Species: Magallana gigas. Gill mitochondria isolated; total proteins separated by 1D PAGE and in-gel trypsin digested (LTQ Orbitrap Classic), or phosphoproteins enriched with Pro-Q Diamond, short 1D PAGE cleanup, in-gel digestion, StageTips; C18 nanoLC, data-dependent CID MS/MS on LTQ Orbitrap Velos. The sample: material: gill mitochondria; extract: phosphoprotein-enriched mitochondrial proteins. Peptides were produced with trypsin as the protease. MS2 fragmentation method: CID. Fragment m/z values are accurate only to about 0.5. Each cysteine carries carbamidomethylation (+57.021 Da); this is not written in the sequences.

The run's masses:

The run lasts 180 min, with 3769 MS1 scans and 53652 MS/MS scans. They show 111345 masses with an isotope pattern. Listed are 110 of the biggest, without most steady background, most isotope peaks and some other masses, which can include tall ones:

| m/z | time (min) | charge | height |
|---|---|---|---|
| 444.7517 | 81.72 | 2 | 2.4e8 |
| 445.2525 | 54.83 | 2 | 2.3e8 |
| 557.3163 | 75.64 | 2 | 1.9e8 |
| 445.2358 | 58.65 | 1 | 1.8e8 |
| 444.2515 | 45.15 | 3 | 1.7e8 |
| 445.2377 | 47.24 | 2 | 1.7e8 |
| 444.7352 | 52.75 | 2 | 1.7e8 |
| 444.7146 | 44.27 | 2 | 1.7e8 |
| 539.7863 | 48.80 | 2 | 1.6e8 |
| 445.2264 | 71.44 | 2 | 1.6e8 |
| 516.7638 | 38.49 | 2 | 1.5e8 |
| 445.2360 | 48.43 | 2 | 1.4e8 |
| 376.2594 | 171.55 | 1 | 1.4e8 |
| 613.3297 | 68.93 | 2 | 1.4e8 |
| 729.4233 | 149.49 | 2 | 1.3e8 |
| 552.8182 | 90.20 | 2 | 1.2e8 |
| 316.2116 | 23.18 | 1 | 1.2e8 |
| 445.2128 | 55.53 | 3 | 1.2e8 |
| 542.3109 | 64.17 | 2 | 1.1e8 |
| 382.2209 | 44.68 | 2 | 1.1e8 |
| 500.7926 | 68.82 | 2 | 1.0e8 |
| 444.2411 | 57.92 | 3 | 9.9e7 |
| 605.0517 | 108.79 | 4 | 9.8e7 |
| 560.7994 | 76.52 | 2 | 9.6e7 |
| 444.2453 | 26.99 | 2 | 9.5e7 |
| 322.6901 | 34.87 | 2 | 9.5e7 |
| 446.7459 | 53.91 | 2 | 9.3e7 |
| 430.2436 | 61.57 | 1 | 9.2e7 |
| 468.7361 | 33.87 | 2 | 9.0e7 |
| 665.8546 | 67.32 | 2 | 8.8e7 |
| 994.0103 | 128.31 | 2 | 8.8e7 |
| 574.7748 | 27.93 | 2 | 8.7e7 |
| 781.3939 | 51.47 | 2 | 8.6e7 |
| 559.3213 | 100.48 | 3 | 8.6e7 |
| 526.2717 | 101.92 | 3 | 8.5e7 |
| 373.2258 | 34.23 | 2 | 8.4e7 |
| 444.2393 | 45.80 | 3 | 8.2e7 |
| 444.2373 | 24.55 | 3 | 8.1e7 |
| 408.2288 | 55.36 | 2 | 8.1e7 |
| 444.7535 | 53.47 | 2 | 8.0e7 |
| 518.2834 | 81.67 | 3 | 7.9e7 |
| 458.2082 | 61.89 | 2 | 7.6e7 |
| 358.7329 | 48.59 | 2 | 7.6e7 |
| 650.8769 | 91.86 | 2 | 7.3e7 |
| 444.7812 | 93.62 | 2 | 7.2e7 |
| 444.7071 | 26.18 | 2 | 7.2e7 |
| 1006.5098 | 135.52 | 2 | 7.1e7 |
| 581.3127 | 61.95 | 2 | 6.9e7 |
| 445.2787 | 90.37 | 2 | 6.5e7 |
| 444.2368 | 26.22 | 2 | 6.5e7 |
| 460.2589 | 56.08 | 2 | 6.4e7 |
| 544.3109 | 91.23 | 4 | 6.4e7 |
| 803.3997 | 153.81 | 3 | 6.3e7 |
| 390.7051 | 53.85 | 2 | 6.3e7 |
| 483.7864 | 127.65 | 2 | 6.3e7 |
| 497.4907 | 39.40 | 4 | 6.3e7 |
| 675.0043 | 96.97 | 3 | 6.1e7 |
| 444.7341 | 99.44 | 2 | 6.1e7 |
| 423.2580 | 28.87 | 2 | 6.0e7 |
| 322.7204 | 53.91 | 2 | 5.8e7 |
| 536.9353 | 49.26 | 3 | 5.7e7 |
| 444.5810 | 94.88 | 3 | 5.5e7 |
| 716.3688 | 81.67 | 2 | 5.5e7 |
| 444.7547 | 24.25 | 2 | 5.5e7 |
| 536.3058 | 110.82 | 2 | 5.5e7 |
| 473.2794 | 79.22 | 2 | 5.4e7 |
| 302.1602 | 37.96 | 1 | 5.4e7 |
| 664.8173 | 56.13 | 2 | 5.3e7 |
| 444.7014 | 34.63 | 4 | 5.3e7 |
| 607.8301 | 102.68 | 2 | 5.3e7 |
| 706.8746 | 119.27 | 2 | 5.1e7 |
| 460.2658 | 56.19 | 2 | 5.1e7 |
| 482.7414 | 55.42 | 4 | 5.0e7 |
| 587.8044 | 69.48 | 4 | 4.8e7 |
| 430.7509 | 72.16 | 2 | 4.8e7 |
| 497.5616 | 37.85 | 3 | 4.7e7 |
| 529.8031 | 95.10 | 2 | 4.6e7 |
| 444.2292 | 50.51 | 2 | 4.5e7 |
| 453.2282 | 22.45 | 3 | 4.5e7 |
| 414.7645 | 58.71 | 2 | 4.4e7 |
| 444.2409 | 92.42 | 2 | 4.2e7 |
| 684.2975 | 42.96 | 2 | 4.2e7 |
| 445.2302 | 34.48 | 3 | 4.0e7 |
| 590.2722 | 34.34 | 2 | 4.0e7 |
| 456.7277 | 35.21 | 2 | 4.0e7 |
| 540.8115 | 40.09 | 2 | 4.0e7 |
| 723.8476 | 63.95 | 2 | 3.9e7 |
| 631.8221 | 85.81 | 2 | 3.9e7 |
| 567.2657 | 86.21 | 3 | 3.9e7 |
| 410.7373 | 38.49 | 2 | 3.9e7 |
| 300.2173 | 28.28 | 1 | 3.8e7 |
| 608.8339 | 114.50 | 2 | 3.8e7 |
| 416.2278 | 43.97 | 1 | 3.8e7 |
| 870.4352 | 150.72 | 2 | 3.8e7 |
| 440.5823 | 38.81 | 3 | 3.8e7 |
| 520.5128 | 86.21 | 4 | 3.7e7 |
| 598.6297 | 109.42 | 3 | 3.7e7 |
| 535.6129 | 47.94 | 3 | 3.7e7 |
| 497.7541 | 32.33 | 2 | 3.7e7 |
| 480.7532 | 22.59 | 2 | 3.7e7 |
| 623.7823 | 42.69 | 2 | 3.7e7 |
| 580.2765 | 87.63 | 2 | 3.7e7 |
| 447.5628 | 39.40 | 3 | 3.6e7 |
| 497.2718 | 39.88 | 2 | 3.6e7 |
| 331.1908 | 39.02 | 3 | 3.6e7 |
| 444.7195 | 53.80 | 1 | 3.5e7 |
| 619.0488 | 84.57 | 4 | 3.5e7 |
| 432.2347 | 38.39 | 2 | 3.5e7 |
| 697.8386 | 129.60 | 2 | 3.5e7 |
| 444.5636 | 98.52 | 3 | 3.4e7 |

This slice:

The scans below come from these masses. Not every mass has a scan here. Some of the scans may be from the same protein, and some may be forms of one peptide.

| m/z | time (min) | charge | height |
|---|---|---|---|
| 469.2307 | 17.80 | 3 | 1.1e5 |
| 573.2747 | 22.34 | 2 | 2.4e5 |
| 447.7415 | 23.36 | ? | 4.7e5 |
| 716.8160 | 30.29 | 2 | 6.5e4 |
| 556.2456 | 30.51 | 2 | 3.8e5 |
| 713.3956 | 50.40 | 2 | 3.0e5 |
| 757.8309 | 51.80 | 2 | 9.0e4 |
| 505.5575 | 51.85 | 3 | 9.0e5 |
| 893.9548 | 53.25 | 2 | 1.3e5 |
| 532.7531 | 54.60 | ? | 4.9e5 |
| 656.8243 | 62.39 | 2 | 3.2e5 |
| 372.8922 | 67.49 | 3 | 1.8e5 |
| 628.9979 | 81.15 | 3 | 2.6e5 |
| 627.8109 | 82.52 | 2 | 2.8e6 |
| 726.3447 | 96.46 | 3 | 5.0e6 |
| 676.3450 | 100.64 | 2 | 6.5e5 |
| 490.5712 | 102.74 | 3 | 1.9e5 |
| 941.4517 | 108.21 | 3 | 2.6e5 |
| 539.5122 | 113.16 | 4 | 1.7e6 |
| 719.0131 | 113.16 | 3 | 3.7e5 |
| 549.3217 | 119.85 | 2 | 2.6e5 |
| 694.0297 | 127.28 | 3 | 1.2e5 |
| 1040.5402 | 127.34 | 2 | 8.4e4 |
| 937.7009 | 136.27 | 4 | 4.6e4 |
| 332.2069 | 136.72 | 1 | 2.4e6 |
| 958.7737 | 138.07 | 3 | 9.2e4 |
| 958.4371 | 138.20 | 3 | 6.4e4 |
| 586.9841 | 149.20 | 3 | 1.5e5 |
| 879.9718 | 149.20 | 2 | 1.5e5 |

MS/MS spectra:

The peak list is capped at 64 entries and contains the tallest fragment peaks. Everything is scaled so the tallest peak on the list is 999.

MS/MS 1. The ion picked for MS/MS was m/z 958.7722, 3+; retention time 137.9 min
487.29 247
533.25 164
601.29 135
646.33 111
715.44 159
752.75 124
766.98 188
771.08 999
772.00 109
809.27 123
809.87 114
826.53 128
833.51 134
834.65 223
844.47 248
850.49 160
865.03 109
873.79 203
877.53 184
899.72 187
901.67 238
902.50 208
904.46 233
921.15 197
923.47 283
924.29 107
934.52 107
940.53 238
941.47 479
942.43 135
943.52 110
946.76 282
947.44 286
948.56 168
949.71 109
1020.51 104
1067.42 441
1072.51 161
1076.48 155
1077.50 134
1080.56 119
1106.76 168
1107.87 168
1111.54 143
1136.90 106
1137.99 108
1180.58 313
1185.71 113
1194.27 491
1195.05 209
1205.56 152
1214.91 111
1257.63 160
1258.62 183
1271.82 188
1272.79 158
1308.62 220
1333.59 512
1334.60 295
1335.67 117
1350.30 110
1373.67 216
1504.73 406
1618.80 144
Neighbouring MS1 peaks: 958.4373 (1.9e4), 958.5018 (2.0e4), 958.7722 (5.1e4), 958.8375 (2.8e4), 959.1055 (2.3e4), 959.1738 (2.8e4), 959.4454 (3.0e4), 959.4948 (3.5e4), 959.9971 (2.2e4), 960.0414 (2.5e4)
Best candidate: HYFAEWIEEQPWGQIDENNPSQR with an M+1 precursor (prob. 98%)
Source protein: STAT transcription factor protein interaction domain-containing protein (A0A8W8NC03, Magallana gigas)
Labelled peaks:
| m/z | ion |
|---|---|
| 487.29 | y4 |
| 601.29 | y5 |
| 715.44 | y6 |
| 771.08 | y13++ |
| 844.47 | y7 |
| 899.72 | y15++ |
| 901.67 | b14++ |
| 941.47 | y8-H2O |
| 947.44 | b7 |
| 948.56 | b7 13C |
| 1020.51 | y17++ |
| 1072.51 | y9 |
| 1076.48 | b8 |
| 1077.50 | b8 13C |
| 1136.90 | b18++ |
| 1194.27 | b19++ |
| 1205.56 | b9 |
| 1257.63 | y11 |
| 1333.59 | b10 |
| 1334.60 | b10 13C |
| 1350.30 | b22++ |

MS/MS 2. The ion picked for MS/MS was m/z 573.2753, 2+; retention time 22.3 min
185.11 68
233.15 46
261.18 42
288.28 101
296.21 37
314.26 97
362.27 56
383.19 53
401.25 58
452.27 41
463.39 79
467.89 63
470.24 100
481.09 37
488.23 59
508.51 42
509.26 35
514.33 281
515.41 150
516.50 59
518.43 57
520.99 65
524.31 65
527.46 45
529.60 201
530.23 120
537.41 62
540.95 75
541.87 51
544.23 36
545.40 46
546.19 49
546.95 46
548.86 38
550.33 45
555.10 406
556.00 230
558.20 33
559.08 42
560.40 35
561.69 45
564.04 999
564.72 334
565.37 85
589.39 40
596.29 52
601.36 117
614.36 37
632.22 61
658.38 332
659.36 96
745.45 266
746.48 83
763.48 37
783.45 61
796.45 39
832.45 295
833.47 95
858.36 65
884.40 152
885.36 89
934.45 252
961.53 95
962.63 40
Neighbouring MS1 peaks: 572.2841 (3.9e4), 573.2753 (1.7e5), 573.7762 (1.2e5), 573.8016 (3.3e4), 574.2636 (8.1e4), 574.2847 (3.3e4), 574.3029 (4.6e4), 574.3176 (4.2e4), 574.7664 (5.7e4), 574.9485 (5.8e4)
Best candidate: SPESSGSPEIR (prob. 99%)
Source protein: Uncharacterized protein (CGI_10012830, K1PUW1, Magallana gigas)
Labelled peaks:
| m/z | ion |
|---|---|
| 185.11 | b2 |
| 288.28 | y2 |
| 296.21 | b3-H2O |
| 314.26 | b3 |
| 383.19 | b4-H2O |
| 401.25 | b4 |
| 470.24 | b5-H2O |
| 488.23 | b5 |
| 514.33 | y4 |
| 545.40 | b6 |
| 564.04 | prec-H2O++ |
| 601.36 | y5 |
| 614.36 | b7-H2O |
| 632.22 | b7 |
| 658.38 | y6 |
| 659.36 | y6 13C |
| 745.45 | y7 |
| 746.48 | y7 13C |
| 832.45 | y8 |
| 833.47 | y8 13C |
| 858.36 | b9 |
| 961.53 | y9 |
| 962.63 | y9 13C |

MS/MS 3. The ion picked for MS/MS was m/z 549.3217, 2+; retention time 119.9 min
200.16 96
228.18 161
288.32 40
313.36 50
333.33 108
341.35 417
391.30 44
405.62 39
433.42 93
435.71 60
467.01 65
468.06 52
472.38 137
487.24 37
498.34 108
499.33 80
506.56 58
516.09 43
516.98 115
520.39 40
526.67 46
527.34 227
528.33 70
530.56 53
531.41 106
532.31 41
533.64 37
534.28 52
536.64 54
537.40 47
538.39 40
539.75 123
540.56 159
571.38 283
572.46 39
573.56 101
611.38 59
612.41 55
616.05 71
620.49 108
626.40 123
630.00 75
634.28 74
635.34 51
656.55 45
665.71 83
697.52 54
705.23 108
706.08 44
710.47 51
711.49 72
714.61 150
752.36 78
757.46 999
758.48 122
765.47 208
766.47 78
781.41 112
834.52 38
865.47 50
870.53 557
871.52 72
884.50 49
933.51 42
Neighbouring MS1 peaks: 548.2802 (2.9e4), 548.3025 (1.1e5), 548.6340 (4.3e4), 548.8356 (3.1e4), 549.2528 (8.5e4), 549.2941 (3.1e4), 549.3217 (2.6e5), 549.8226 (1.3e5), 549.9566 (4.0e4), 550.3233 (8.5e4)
Best candidate: NLLWVPDIK (prob. 98%)
Source protein: EGF-like domain-containing protein (A0A8W8KYZ9, Magallana gigas)
Labelled peaks:
| m/z | ion |
|---|---|
| 200.16 | a2 |
| 228.18 | b2 |
| 313.36 | a3 |
| 341.35 | b3 |
| 472.38 | y4 |
| 527.34 | b4 |
| 528.33 | b4 13C |
| 540.56 | prec-H2O++ |
| 571.38 | y5 |
| 572.46 | y5 13C |
| 626.40 | b5 |
| 757.46 | y6 |
| 758.48 | y6 13C |
| 870.53 | y7 |
| 871.52 | y7 13C |
| 933.51 | b8-H2O |

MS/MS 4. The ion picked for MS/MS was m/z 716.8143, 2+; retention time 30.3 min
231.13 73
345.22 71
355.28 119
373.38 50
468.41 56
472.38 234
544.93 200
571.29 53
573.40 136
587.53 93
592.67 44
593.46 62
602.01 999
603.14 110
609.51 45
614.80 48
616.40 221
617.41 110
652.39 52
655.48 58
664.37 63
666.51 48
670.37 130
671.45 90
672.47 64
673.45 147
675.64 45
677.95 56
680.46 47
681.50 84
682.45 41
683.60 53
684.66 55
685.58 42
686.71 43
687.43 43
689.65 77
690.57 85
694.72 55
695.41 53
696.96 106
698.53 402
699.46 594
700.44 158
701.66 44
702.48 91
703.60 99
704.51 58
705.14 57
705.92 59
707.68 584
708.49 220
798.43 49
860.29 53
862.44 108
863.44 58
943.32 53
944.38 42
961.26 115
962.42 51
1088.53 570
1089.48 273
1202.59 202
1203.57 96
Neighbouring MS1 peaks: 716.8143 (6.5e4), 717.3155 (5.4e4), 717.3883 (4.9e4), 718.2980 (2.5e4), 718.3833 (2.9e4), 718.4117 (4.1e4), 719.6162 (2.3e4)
Best candidate: TENPECETPVEK (prob. 99%)
Source protein: a variant or close relative of FYVE, RhoGEF and PH domain-containing protein 1 (A0A8W8LS32, Magallana gigas)
Labelled peaks:
| m/z | ion |
|---|---|
| 231.13 | b2 |
| 345.22 | b3 |
| 472.38 | y4 |
| 544.93 | y9++ |
| 571.29 | b5 |
| 573.40 | y5 |
| 602.01 | y10++ |
| 666.51 | y11++ |
| 702.48 | y6 |
| 707.68 | prec-H2O++ |
| 860.29 | b7 |
| 862.44 | y7 |
| 863.44 | y7 13C |
| 943.32 | b8-H2O |
| 961.26 | b8 |
| 962.42 | b8 13C |
| 1088.53 | y9 |
| 1089.48 | y9 13C |
| 1202.59 | y10 |
| 1203.57 | y10 13C |

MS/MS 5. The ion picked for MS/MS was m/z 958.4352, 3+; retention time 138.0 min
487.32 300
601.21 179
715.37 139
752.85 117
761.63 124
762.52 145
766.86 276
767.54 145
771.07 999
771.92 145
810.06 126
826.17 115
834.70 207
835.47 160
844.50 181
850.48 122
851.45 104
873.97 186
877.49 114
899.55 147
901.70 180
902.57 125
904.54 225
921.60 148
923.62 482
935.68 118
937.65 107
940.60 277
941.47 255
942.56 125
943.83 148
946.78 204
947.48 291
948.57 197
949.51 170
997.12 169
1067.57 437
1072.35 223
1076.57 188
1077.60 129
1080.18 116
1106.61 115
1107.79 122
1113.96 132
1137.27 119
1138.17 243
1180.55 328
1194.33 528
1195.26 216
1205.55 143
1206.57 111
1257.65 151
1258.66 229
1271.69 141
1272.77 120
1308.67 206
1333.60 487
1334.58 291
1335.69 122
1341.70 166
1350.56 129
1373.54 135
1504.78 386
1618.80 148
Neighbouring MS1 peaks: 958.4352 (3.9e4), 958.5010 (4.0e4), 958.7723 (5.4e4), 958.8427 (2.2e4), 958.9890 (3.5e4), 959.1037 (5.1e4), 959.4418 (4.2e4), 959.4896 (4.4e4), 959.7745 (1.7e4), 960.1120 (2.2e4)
Best candidate: HYFAEWIEEQPWGQIDENNPSQR (prob. 99%)
Source protein: STAT transcription factor protein interaction domain-containing protein (A0A8W8NC03, Magallana gigas)
Labelled peaks:
| m/z | ion |
|---|---|
| 487.32 | y4 |
| 715.37 | y6 |
| 771.07 | y13++ |
| 844.50 | y7 |
| 899.55 | y15++ |
| 901.70 | b14++ |
| 947.48 | b7 |
| 948.57 | b7 13C |
| 1076.57 | b8 |
| 1077.60 | b8 13C |
| 1080.18 | b17++ |
| 1137.27 | b18++ |
| 1194.33 | b19++ |
| 1205.55 | b9 |
| 1206.57 | b9 13C |
| 1257.65 | y11 |
| 1333.60 | b10 |
| 1334.58 | b10 13C |

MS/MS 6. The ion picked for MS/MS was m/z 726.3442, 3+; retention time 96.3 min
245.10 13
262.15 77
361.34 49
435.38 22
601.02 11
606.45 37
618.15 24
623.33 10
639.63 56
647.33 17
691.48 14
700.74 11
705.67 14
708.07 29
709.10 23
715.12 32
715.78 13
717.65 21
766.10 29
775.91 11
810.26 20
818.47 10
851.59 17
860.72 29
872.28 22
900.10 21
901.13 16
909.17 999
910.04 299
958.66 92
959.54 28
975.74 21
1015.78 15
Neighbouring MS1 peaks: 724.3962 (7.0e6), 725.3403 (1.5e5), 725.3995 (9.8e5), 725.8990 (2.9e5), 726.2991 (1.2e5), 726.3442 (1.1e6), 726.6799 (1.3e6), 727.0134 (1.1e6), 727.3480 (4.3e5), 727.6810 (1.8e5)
Best candidate: N[+0.9840]LYRCSDQPRHMSVAVDK (prob. 70%); or NLYRCSDQ[+0.9840]PRHMSVAVDK (prob. 10%); or FNVPTGFGIHQSMNPDPYR (prob. 5%)
Source protein: Beta-1,4-N-acetylgalactosaminyltransferase bre-4 (A0A8W8JD02, Magallana gigas), if the peptide is right
Labelled peaks (top candidate):
| m/z | ion |
|---|---|
| 262.15 | y2 |
| 618.15 | y6 |
| 708.07 | b5 |
| 909.17 | b15++ |
| 958.66 | b16++ |

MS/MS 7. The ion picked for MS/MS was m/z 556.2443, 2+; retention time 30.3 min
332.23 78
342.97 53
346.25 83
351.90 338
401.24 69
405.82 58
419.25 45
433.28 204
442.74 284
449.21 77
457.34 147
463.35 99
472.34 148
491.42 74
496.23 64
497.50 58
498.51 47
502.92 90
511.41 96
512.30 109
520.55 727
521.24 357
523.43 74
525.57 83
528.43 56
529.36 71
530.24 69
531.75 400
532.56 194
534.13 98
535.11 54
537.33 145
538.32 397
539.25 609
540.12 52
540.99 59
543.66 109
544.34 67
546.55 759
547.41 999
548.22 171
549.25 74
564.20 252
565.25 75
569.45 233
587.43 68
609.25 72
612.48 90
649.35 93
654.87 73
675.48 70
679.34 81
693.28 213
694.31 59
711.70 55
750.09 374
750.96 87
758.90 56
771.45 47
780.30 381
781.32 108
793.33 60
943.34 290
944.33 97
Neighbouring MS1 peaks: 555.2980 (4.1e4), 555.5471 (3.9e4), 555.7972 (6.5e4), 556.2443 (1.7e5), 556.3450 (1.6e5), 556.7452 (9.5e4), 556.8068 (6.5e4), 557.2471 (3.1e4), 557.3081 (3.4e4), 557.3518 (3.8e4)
Best candidate: APYSEMSGNR (prob. 99%)
Source protein: RNA helicase (CGI_10020391, K1Q8C5, Magallana gigas)
Labelled peaks:
| m/z | ion |
|---|---|
| 332.23 | b3 |
| 346.25 | y3 |
| 401.24 | b4-H2O |
| 419.25 | b4 |
| 433.28 | y4 |
| 472.34 | y8++ |
| 547.41 | prec-H2O++ |
| 564.20 | y5 |
| 565.25 | y5 13C |
| 679.34 | b6 |
| 693.28 | y6 |
| 694.31 | y6 13C |
| 780.30 | y7 |
| 781.32 | y7 13C |
| 943.34 | y8 |
| 944.33 | y8 13C |

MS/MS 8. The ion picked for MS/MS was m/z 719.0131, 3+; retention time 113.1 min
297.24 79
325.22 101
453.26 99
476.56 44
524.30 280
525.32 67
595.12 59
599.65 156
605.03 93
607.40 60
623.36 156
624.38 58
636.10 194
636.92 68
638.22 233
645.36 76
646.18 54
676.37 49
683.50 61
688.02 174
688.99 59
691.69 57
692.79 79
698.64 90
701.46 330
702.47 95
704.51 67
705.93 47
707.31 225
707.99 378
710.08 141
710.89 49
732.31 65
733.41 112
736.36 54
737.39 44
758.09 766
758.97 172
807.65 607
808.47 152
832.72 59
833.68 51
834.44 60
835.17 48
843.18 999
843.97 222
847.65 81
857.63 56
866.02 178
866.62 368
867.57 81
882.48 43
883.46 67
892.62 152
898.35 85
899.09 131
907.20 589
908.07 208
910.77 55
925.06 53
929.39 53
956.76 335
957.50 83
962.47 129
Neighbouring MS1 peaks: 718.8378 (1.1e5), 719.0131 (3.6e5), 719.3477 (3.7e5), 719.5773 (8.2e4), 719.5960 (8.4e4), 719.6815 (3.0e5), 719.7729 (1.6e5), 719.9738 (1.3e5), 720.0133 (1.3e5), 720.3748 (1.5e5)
Best candidate: ENVQAVLMGFDKDFHYNK (prob. 99%)
Source protein: Phosphoglycolate phosphatase (CGI_10000993, K1PLM9, Magallana gigas)
Labelled peaks:
| m/z | ion |
|---|---|
| 325.22 | b3-H2O |
| 453.26 | b4-H2O |
| 524.30 | b5-H2O |
| 605.03 | y15+++ |
| 607.40 | y9++ |
| 623.36 | b6-H2O |
| 636.10 | y10++ |
| 638.22 | y16+++ |
| 701.46 | y11++ |
| 736.36 | b7-H2O |
| 758.09 | y12++ |
| 807.65 | y13++ |
| 843.18 | y14++ |
| 866.62 | b15++ |
| 907.20 | y15++ |
| 956.76 | y16++ |

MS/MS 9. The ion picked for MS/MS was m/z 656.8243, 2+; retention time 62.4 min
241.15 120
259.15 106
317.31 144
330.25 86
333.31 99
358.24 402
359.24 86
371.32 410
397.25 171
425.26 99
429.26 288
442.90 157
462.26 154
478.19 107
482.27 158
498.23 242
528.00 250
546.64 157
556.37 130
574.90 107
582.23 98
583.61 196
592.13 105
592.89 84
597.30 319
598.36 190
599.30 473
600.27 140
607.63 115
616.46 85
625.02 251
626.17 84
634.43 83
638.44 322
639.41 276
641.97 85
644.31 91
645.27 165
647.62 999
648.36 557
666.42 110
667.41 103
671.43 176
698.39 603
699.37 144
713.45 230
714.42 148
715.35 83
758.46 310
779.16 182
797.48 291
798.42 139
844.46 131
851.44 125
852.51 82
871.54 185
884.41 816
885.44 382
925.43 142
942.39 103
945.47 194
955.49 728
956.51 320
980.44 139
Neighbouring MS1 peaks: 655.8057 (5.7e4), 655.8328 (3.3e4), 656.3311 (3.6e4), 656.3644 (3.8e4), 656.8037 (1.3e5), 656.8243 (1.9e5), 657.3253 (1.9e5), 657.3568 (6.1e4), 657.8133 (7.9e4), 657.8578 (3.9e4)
Best candidate: [+42.0106]-SEVASVVHEGEK (prob. 99%)
Source protein: Cytochrome c oxidase assembly protein COX20, mitochondrial (A0A8W8HVY6, Magallana gigas)
Labelled peaks:
| m/z | ion |
|---|---|
| 241.15 | b2-H2O |
| 259.15 | b2 |
| 330.25 | a3 |
| 333.31 | y3 |
| 358.24 | b3 |
| 359.24 | b3 13C |
| 429.26 | b4 |
| 442.90 | y8++ |
| 462.26 | y4 |
| 498.23 | b5-H2O |
| 528.00 | y10++ |
| 597.30 | b6-H2O |
| 599.30 | y5 |
| 600.27 | y5 13C |
| 647.62 | prec-H2O++ |
| 698.39 | y6 |
| 699.37 | y6 13C |
| 797.48 | y7 |
| 798.42 | y7 13C |
| 851.44 | b8 |
| 852.51 | b8 13C |
| 884.41 | y8 |
| 885.44 | y8 13C |
| 955.49 | y9 |
| 956.51 | y9 13C |
| 980.44 | b9 |

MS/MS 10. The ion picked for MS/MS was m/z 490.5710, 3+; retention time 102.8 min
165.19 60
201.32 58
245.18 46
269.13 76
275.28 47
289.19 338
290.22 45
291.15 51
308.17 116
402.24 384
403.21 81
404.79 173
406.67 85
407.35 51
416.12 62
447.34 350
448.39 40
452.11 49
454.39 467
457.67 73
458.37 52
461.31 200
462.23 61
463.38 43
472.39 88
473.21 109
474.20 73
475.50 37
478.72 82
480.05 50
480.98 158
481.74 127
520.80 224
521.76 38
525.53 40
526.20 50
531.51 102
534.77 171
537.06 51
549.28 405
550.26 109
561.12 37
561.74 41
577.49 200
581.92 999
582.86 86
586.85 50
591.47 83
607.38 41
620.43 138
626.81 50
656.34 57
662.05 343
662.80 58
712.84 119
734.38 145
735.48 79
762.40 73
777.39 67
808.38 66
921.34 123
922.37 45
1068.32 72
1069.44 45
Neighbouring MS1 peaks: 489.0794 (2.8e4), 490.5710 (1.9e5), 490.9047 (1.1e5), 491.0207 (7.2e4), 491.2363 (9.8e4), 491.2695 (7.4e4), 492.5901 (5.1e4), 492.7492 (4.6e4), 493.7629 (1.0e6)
Best candidate: FCTFHDIFIGGR (prob. 99%)
Source protein: RNA helicase (CGI_10020391, K1Q8C5, Magallana gigas)
Labelled peaks:
| m/z | ion |
|---|---|
| 275.28 | y5++ |
| 289.19 | y3 |
| 308.17 | b2 |
| 402.24 | y4 |
| 403.21 | y4 13C |
| 404.79 | b6++ |
| 457.67 | y8++ |
| 461.31 | b7++ |
| 531.51 | y9++ |
| 534.77 | b8++ |
| 549.28 | y5 |
| 550.26 | y5 13C |
| 581.92 | y10++ |
| 591.47 | b9++ |
| 662.05 | y11++ |
| 777.39 | y7 |
| 808.38 | b6 |
| 921.34 | b7 |
| 922.37 | b7 13C |
| 1068.32 | b8 |
| 1069.44 | b8 13C |

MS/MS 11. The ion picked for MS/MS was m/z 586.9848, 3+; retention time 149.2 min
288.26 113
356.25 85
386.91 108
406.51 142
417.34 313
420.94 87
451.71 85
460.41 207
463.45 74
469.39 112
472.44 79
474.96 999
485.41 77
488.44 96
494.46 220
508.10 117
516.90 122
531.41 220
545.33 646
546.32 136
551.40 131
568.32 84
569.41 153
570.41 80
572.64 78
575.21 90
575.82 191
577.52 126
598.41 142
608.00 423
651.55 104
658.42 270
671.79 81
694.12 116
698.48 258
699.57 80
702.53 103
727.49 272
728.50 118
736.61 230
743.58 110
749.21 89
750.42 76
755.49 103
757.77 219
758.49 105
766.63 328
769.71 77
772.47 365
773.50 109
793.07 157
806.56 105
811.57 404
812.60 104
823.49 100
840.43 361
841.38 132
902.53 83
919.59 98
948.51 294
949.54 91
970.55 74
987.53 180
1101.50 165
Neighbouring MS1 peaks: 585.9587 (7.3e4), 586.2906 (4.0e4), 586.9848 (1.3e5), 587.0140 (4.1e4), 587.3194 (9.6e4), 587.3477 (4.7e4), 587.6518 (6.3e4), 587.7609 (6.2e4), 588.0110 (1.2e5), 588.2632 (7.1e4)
Best candidate: NLQLEELFNLQELR (prob. 99%)
Source protein: RNA helicase (CGI_10020391, K1Q8C5, Magallana gigas)
Labelled peaks:
| m/z | ion |
|---|---|
| 288.26 | y2 |
| 356.25 | b3 |
| 386.91 | y6++ |
| 417.34 | y3 |
| 420.94 | b7++ |
| 460.41 | y7++ |
| 469.39 | b4 |
| 485.41 | b8-H2O++ |
| 494.46 | b8++ |
| 516.90 | y8++ |
| 545.33 | y4 |
| 546.32 | y4 13C |
| 551.40 | b9++ |
| 598.41 | b5 |
| 608.00 | b10++ |
| 658.42 | y5 |
| 671.79 | b11++ |
| 702.53 | y11++ |
| 727.49 | b6 |
| 728.50 | b6 13C |
| 736.61 | b12++ |
| 766.63 | y12++ |
| 772.47 | y6 |
| 773.50 | y6 13C |
| 793.07 | b13++ |
| 840.43 | b7 |
| 841.38 | b7 13C |
| 919.59 | y7 |
| 970.55 | b8-NH3 |
| 987.53 | b8 |
| 1101.50 | b9 |

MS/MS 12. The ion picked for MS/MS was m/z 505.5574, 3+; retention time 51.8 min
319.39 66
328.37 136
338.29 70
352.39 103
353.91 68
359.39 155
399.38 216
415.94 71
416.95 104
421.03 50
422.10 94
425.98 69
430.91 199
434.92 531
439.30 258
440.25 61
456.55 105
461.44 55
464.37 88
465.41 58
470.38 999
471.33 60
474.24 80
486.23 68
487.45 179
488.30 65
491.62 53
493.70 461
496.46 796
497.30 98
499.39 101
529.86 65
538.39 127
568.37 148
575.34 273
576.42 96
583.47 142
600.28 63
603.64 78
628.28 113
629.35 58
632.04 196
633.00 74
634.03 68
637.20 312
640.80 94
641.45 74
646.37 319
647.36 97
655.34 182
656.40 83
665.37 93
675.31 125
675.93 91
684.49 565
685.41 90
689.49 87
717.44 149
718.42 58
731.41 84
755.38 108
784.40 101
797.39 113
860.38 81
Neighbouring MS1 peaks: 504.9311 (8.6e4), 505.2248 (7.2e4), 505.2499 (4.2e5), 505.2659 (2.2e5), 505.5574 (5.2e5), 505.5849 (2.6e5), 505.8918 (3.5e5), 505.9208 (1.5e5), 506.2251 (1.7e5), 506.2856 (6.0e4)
Best candidate: FSEHVMESETYR (prob. 99%)
Source protein: NAD(+) kinase (CGI_10011101, K1QXJ1, Magallana gigas)
Labelled peaks:
| m/z | ion |
|---|---|
| 328.37 | y5++ |
| 338.29 | y2 |
| 430.91 | b7++ |
| 439.30 | y3 |
| 440.25 | y3 13C |
| 474.24 | b8++ |
| 568.37 | y4 |
| 600.28 | b5 |
| 640.80 | y10++ |
| 655.34 | y5 |
| 656.40 | y5 13C |
| 684.49 | y11++ |
| 731.41 | b6 |
| 784.40 | y6 |
| 860.38 | b7 |

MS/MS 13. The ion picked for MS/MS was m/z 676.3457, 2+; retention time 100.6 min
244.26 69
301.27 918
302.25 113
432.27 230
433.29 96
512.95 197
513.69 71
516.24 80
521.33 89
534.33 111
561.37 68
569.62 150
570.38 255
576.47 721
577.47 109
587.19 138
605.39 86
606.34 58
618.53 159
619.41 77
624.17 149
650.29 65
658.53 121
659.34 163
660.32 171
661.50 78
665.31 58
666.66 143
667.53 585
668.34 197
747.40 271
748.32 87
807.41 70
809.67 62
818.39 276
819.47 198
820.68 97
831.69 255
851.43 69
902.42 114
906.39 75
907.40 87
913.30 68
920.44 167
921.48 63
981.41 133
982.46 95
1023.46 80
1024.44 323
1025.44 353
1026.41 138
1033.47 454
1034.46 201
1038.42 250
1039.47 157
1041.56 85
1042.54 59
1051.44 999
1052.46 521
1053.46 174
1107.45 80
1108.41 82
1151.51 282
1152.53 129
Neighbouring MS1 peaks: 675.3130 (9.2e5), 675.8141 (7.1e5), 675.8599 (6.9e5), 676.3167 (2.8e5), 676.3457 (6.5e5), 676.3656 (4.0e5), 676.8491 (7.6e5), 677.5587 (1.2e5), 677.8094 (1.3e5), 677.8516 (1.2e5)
Best candidate: TVLGYASDLMPGK (prob. 90%)
Source protein: NAD(+) kinase (CGI_10011101, K1QXJ1, Magallana gigas)
Labelled peaks:
| m/z | ion |
|---|---|
| 301.27 | y3 |
| 432.27 | y4 |
| 516.24 | b5-H2O |
| 534.33 | b5 |
| 576.47 | y11++ |
| 605.39 | b6 |
| 660.32 | y6 |
| 661.50 | y6 13C |
| 667.53 | prec-H2O++ |
| 747.40 | y7 |
| 748.32 | y7 13C |
| 807.41 | b8 |
| 818.39 | y8 |
| 902.42 | b9-H2O |
| 920.44 | b9 |
| 921.48 | b9 13C |
| 981.41 | y9 |
| 982.46 | y9 13C |
| 1023.46 | a10 |
| 1033.47 | b10-H2O |
| 1034.46 | b10-H2O 13C |
| 1038.42 | y10 |
| 1039.47 | y10 13C |
| 1051.44 | b10 |
| 1052.46 | b10 13C |
| 1151.51 | y11 |
| 1152.53 | y11 13C |

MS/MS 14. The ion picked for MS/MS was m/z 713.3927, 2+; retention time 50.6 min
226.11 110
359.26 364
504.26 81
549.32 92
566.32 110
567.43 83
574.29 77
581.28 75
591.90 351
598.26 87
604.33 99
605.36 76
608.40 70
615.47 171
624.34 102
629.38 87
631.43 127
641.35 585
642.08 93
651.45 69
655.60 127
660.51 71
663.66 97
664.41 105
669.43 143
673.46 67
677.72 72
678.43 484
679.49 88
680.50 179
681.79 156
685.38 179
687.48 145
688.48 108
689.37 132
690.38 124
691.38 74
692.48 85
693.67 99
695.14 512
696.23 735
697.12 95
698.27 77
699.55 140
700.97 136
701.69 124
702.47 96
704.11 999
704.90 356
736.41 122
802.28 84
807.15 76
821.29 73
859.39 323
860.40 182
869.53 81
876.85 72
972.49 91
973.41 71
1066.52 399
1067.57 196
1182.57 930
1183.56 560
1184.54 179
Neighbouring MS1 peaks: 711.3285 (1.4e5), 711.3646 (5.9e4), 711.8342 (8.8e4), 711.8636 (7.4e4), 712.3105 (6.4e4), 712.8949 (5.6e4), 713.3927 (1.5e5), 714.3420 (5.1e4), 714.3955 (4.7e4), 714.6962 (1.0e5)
Best candidate: NKPLIGINTDPSR with an M+1 precursor (prob. 85%); or other (prob. 15%)
Source protein: NAD(+) kinase (CGI_10011101, K1QXJ1, Magallana gigas)
Labelled peaks:
| m/z | ion |
|---|---|
| 226.11 | b2-NH3 |
| 359.26 | y3 |
| 549.32 | b5-NH3 |
| 566.32 | b5 |
| 591.90 | y11++ |
| 689.37 | y6 |
| 704.11 | prec-H2O++ |
| 736.41 | b7 |
| 802.28 | y7 |
| 859.39 | y8 |
| 860.40 | y8 13C |
| 972.49 | y9 |
| 973.41 | y9 13C |
| 1066.52 | b10 |
| 1182.57 | y11 |
| 1183.56 | y11 13C |

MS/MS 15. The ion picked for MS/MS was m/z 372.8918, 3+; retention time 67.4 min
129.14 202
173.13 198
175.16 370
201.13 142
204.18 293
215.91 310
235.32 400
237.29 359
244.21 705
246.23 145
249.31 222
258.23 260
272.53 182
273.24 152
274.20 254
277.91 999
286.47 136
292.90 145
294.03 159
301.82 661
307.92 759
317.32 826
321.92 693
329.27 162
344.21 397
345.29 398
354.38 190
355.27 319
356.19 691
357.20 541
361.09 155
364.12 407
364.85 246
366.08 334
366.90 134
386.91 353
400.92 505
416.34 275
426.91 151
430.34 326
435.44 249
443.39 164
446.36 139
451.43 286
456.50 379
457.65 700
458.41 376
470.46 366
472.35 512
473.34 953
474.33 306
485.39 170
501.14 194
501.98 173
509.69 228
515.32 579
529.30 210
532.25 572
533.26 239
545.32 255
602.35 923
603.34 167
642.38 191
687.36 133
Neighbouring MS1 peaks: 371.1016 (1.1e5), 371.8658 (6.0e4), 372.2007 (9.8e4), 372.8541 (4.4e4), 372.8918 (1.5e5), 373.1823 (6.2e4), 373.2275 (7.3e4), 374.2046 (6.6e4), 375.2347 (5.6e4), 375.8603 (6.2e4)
Best candidate: SKLSVGDLIGK (prob. 99%)
Source protein: Hepatocyte growth factor receptor (A0A8W8LLR9, Magallana gigas)
Labelled peaks:
| m/z | ion |
|---|---|
| 129.14 | y1-H2O |
| 204.18 | y2 |
| 258.23 | b5++ |
| 273.24 | y5++ |
| 301.82 | y6++ |
| 317.32 | y3 |
| 329.27 | b3 |
| 344.21 | b7++ or y10+++ |
| 400.92 | b8++ |
| 416.34 | b4 |
| 430.34 | y4 |
| 451.43 | y9++ |
| 457.65 | b9++ |
| 515.32 | b5 or y10++ |
| 545.32 | y5 |
| 602.35 | y6 |
| 603.34 | y6 13C |
| 687.36 | b7 |

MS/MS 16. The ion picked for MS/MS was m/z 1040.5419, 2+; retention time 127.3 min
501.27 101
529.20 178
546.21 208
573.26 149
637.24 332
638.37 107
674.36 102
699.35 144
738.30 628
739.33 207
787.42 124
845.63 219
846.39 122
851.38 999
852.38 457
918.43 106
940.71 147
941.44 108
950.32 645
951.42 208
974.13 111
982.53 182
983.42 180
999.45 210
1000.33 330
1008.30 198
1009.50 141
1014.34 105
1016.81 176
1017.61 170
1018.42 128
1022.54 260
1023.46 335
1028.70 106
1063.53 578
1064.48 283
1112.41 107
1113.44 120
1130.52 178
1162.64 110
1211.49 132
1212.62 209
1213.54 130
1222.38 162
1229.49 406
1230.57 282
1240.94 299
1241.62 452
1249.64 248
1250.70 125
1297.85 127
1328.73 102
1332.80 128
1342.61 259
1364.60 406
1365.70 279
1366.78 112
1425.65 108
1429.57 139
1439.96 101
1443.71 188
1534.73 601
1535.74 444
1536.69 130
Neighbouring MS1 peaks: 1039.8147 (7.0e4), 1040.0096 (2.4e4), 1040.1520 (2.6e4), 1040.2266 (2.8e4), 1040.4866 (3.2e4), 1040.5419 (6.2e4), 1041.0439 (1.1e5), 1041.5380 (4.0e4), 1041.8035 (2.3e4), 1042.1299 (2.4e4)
Best candidate: FANNVGIDSVLVLTGANTM[+15.9949]K (prob. 99%)
Source protein: Phosphoglycolate phosphatase (CGI_10000993, K1PLM9, Magallana gigas)
Labelled peaks:
| m/z | ion |
|---|---|
| 529.20 | b5-NH3 |
| 546.21 | b5 |
| 637.24 | y6 |
| 638.37 | y6 13C |
| 699.35 | b7-NH3 |
| 738.30 | y7 |
| 739.33 | y7 13C |
| 851.38 | y8 |
| 852.38 | y8 13C |
| 918.43 | b9 |
| 950.32 | y9 |
| 951.42 | y9 13C |
| 999.45 | b10-H2O |
| 1063.53 | y10 |
| 1064.48 | y10 13C |
| 1113.44 | b11-NH3 |
| 1130.52 | b11 |
| 1162.64 | y11 |
| 1211.49 | b12-H2O |
| 1212.62 | b12-NH3 |
| 1213.54 | b12-NH3 13C |
| 1229.49 | b12 |
| 1230.57 | b12 13C |
| 1249.64 | y12 |
| 1250.70 | y12 13C |
| 1342.61 | b13 |
| 1364.60 | y13 |
| 1365.70 | y13 13C |
| 1425.65 | b14-H2O |
| 1443.71 | b14 |
| 1534.73 | y15 |
| 1535.74 | y15 13C |

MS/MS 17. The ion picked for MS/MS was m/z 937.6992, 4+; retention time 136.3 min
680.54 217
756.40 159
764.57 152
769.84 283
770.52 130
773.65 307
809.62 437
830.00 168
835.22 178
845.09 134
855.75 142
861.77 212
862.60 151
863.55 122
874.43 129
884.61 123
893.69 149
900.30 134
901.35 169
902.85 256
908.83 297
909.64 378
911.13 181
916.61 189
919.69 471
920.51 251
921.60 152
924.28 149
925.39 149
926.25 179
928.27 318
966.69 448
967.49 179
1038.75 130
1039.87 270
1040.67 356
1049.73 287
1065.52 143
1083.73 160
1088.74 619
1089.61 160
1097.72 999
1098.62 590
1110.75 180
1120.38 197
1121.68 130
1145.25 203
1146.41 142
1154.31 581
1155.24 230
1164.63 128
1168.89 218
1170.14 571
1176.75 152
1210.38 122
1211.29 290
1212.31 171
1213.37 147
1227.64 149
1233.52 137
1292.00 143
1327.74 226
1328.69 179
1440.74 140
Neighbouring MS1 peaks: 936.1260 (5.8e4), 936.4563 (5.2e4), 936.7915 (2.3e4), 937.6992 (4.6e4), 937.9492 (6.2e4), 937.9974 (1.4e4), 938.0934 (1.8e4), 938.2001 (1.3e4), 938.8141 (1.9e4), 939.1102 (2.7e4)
Best candidate: VKEIIDSYDTYLLDM[+15.9949]DGTLWGTDHYSSIPGTPK with an M+1 precursor (prob. 90%)
Source protein: Phosphoglycolate phosphatase (CGI_10000993, K1PLM9, Magallana gigas)
Labelled peaks:
| m/z | ion |
|---|---|
| 680.54 | y13++ or b6-H2O |
| 773.65 | y14++ |
| 835.22 | b14++ |
| 908.83 | y17++ or b15++ |
| 966.69 | y18++ |
| 1097.72 | y20++ |
| 1154.31 | y21++ |
| 1164.63 | b10 |
| 1327.74 | b11 |
| 1328.69 | b11 13C |
| 1440.74 | b12 |

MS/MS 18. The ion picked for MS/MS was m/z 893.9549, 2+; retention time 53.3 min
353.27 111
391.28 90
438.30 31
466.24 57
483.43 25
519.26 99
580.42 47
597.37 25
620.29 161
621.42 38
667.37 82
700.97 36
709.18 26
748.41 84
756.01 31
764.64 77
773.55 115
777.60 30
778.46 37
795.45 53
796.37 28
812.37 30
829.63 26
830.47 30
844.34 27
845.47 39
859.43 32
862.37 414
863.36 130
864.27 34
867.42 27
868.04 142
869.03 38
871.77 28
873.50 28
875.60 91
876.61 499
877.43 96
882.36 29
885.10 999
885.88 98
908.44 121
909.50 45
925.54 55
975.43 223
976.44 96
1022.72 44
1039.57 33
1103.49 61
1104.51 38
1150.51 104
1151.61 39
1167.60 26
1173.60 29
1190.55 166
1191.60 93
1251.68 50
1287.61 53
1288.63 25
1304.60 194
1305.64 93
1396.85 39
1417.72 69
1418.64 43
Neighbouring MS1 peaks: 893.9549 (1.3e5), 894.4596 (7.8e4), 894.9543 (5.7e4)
Best candidate: QLQINSQINQTQSER (prob. 99%)
Source protein: STAT transcription factor protein interaction domain-containing protein (A0A8W8NC03, Magallana gigas)
Labelled peaks:
| m/z | ion |
|---|---|
| 353.27 | b3-NH3 |
| 391.28 | y3 |
| 466.24 | b4-NH3 |
| 483.43 | b4 |
| 519.26 | y4 |
| 580.42 | b5-NH3 |
| 597.37 | b5 |
| 620.29 | y5 |
| 621.42 | y5 13C |
| 667.37 | b6-NH3 |
| 748.41 | y6 |
| 773.55 | y13++ |
| 795.45 | b7-NH3 |
| 796.37 | b7-NH3 13C |
| 812.37 | b7 |
| 844.34 | y7-H2O |
| 845.47 | y7-NH3 |
| 862.37 | y7 |
| 863.36 | y7 13C |
| 885.10 | prec-H2O++ |
| 908.44 | b8-NH3 |
| 909.50 | b8-NH3 13C |
| 925.54 | b8 |
| 975.43 | y8 |
| 976.44 | y8 13C |
| 1039.57 | b9 |
| 1103.49 | y9 |
| 1104.51 | y9 13C |
| 1150.51 | b10-NH3 |
| 1151.61 | b10-NH3 13C |
| 1167.60 | b10 |
| 1173.60 | y10-NH3 |
| 1190.55 | y10 |
| 1191.60 | y10 13C |
| 1251.68 | b11-NH3 |
| 1287.61 | y11-NH3 |
| 1288.63 | y11-NH3 13C |
| 1304.60 | y11 |
| 1305.64 | y11 13C |
| 1396.85 | b12 |
| 1417.72 | y12 |
| 1418.64 | y12 13C |

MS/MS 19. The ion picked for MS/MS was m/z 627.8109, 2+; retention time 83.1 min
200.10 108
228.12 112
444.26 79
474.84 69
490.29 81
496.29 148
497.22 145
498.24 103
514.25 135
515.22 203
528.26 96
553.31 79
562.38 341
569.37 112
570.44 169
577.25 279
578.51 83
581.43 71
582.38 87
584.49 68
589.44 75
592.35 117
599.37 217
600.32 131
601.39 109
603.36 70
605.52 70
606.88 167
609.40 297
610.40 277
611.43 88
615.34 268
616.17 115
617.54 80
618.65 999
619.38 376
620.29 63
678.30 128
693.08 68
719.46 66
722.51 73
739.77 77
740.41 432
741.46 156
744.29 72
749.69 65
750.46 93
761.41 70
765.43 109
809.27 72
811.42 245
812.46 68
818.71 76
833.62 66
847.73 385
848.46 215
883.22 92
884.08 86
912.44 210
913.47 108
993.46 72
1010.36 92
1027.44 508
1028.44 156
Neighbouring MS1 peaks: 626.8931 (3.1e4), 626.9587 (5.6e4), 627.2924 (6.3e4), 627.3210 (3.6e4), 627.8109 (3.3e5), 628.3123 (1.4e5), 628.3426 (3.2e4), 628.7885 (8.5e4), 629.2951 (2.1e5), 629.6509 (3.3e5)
Best candidate: NLDTAYSMALR (prob. 99%)
Source protein: RNA helicase (CGI_10020391, K1Q8C5, Magallana gigas)
Labelled peaks:
| m/z | ion |
|---|---|
| 200.10 | a2 |
| 228.12 | b2 |
| 444.26 | b4 |
| 490.29 | y4 |
| 514.25 | y9++ |
| 515.22 | b5 |
| 577.25 | y5 |
| 618.65 | prec-H2O++ |
| 678.30 | b6 |
| 740.41 | y6 |
| 741.46 | y6 13C |
| 765.43 | b7 |
| 811.42 | y7 |
| 812.46 | y7 13C |
| 912.44 | y8 |
| 913.47 | y8 13C |
| 1027.44 | y9 |
| 1028.44 | y9 13C |

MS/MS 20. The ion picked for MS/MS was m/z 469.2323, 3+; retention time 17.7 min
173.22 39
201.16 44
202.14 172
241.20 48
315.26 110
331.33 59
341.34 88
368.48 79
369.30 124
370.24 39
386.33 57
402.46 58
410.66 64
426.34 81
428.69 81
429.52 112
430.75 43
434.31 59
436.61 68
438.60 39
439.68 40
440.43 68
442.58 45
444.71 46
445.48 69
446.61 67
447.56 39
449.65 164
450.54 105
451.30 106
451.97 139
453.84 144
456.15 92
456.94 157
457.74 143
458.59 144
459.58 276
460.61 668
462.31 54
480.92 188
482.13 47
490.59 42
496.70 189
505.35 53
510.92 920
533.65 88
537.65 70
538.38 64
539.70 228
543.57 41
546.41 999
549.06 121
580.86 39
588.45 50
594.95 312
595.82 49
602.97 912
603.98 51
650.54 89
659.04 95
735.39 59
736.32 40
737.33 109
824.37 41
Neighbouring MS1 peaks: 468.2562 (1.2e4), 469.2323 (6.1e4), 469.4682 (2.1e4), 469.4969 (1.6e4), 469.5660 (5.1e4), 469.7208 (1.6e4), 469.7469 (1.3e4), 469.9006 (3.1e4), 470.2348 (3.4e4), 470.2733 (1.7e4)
Best candidate: SNLAYDNNKPNR (prob. 90%)
Source protein: FYVE, RhoGEF and PH domain-containing protein 1 (A0A8W8LS32, Magallana gigas)
Labelled peaks:
| m/z | ion |
|---|---|
| 202.14 | b2 |
| 315.26 | b3 |
| 369.30 | b4-NH3 or y3-NH3 |
| 429.52 | y7++ |
| 510.92 | y8++ or b9++ |
| 546.41 | y9++ |
| 602.97 | y10++ |

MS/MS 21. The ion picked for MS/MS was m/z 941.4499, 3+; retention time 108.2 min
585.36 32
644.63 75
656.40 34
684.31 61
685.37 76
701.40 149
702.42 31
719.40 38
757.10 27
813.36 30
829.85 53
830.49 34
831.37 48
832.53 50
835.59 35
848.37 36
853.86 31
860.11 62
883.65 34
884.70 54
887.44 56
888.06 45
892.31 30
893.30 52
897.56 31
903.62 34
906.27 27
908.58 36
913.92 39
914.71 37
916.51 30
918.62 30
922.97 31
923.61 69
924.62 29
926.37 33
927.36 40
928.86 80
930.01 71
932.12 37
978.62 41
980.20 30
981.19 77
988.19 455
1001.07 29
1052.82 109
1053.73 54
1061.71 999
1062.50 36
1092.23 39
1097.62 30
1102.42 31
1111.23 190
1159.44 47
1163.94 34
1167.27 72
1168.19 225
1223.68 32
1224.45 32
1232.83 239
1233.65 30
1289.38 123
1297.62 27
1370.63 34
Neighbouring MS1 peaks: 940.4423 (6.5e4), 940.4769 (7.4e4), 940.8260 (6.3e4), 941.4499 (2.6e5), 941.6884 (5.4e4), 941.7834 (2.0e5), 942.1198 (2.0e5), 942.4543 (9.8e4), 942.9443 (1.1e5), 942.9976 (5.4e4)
Best candidate: MNIENVFSNDQENPTFEKPVINSR (prob. 99%)
Source protein: Hepatocyte growth factor receptor (A0A8W8LLR9, Magallana gigas)
Labelled peaks:
| m/z | ion |
|---|---|
| 685.37 | y6 |
| 701.40 | b6 or y12++ |
| 813.36 | y7 |
| 848.37 | b7 |
| 988.19 | y17++ |
| 1052.82 | y18-H2O++ or y18-NH3++ |
| 1061.71 | y18++ |
| 1111.23 | y19++ |
| 1168.19 | y20++ |
| 1232.83 | y21++ |
| 1289.38 | y22++ |

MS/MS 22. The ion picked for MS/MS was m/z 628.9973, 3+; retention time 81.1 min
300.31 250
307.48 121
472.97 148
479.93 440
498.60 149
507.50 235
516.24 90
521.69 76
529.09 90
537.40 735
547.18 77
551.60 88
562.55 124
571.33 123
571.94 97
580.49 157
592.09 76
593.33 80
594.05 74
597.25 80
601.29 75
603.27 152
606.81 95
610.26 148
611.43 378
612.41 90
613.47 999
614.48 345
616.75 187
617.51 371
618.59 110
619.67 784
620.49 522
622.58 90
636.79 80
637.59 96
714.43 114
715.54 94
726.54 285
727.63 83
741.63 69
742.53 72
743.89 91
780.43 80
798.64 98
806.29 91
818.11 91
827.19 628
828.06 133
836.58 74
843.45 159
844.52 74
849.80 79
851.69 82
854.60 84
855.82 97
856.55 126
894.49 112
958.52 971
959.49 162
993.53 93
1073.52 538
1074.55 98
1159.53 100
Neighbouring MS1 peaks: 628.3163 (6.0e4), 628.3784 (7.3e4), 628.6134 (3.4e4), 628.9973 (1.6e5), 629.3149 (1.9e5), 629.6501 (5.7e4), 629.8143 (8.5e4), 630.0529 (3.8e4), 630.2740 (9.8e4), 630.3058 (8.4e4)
Best candidate: HVSNLYETSQIPIEVR (prob. 99%)
Source protein: STAT transcription factor protein interaction domain-containing protein (A0A8W8NC03, Magallana gigas)
Labelled peaks:
| m/z | ion |
|---|---|
| 307.48 | y5++ |
| 472.97 | b8++ |
| 507.50 | b9-H2O++ |
| 516.24 | y4 or b9++ |
| 521.69 | y9++ |
| 580.49 | b10++ |
| 613.47 | y5 |
| 614.48 | y5 13C |
| 636.79 | b11++ |
| 714.43 | b6 |
| 726.54 | y6 |
| 727.63 | y6 13C |
| 836.58 | y7-H2O |
| 843.45 | b7 |
| 844.52 | b7 13C |
| 854.60 | y7 |
| 1159.53 | b10 |

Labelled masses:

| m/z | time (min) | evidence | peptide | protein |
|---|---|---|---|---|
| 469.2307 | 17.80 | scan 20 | SNLAYDNNKPNR | FYVE, RhoGEF and PH domain-containing protein 1 (A0A8W8LS32) |
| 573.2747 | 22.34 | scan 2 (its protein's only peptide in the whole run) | SPESSGSPEIR | Uncharacterized protein (K1PUW1) (rests on one peptide) |
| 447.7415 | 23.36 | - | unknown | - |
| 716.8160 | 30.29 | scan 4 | TENPECETPVEK | a variant or close relative of FYVE, RhoGEF and PH domain-containing protein 1 (A0A8W8LS32) |
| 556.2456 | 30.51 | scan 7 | APYSEMSGNR | RNA helicase (K1Q8C5) |
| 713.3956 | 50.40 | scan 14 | NKPLIGINTDPSR with an M+1 precursor | NAD(+) kinase (K1QXJ1) |
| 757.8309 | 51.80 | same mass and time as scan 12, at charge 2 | FSEHVMESETYR | NAD(+) kinase (K1QXJ1) |
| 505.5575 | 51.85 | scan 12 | FSEHVMESETYR | NAD(+) kinase (K1QXJ1) |
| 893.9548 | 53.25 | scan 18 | QLQINSQINQTQSER | STAT transcription factor protein interaction domain-containing protein (A0A8W8NC03) |
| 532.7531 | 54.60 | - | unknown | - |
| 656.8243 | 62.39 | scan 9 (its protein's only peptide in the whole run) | [+42.0106]-SEVASVVHEGEK | Cytochrome c oxidase assembly protein COX20, mitochondrial (A0A8W8HVY6) (rests on one peptide) |
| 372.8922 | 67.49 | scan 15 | SKLSVGDLIGK | Hepatocyte growth factor receptor (A0A8W8LLR9) |
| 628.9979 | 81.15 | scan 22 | HVSNLYETSQIPIEVR | STAT transcription factor protein interaction domain-containing protein (A0A8W8NC03) |
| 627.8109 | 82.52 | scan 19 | NLDTAYSMALR | RNA helicase (K1Q8C5) |
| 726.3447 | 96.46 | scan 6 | N[+0.9840]LYRCSDQPRHMSVAVDK (uncertain) | Beta-1,4-N-acetylgalactosaminyltransferase bre-4 (A0A8W8JD02), if the peptide is right |
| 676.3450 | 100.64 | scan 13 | TVLGYASDLMPGK | NAD(+) kinase (K1QXJ1) |
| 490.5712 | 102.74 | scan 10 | FCTFHDIFIGGR | RNA helicase (K1Q8C5) |
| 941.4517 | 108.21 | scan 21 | MNIENVFSNDQENPTFEKPVINSR | Hepatocyte growth factor receptor (A0A8W8LLR9) |
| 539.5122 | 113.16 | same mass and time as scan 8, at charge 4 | ENVQAVLMGFDKDFHYNK | Phosphoglycolate phosphatase (K1PLM9) |
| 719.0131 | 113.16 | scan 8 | ENVQAVLMGFDKDFHYNK | Phosphoglycolate phosphatase (K1PLM9) |
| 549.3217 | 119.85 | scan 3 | NLLWVPDIK | EGF-like domain-containing protein (A0A8W8KYZ9) |
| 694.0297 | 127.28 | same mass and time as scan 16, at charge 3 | FANNVGIDSVLVLTGANTM[+15.9949]K | Phosphoglycolate phosphatase (K1PLM9) |
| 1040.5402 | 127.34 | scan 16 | FANNVGIDSVLVLTGANTM[+15.9949]K | Phosphoglycolate phosphatase (K1PLM9) |
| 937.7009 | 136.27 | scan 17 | VKEIIDSYDTYLLDM[+15.9949]DGTLWGTDHYSSIPGTPK with an M+1 precursor | Phosphoglycolate phosphatase (K1PLM9) |
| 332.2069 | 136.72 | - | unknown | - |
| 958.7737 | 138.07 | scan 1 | HYFAEWIEEQPWGQIDENNPSQR with an M+1 precursor | STAT transcription factor protein interaction domain-containing protein (A0A8W8NC03) |
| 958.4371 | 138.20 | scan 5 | HYFAEWIEEQPWGQIDENNPSQR | STAT transcription factor protein interaction domain-containing protein (A0A8W8NC03) |
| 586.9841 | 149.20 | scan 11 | NLQLEELFNLQELR | RNA helicase (K1Q8C5) |
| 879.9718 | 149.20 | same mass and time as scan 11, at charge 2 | NLQLEELFNLQELR | RNA helicase (K1Q8C5) |

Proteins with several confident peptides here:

- Scans 1, 5, 18 and 22: 3 peptides of STAT transcription factor protein interaction domain-containing protein (A0A8W8NC03, Magallana gigas). These scans cover residues 17-55 and 179-193 of its 546 residues.
- Scans 4 and 20: 2 peptides of FYVE, RhoGEF and PH domain-containing protein 1 (A0A8W8LS32, Magallana gigas) or of its close relatives.
- Scans 7, 10, 11 and 19: 4 peptides of RNA helicase (CGI_10020391, K1Q8C5, Magallana gigas). These scans cover residues 629-639, 793-806, 935-944 and 1053-1064 of its 1146 residues.
- Scans 8, 16 and 17: 3 peptides of Phosphoglycolate phosphatase (CGI_10000993, K1PLM9, Magallana gigas). These scans cover residues 55-87, 193-210 and 300-319 of its 342 residues.
- Scans 12, 13 and 14: 3 peptides of NAD(+) kinase (CGI_10011101, K1QXJ1, Magallana gigas). These scans cover residues 151-163, 228-239 and 317-329 of its 427 residues.
- Scans 15 and 21: 2 peptides of Hepatocyte growth factor receptor (A0A8W8LLR9, Magallana gigas). These scans cover residues 1-24 and 1269-1279 of its 1570 residues.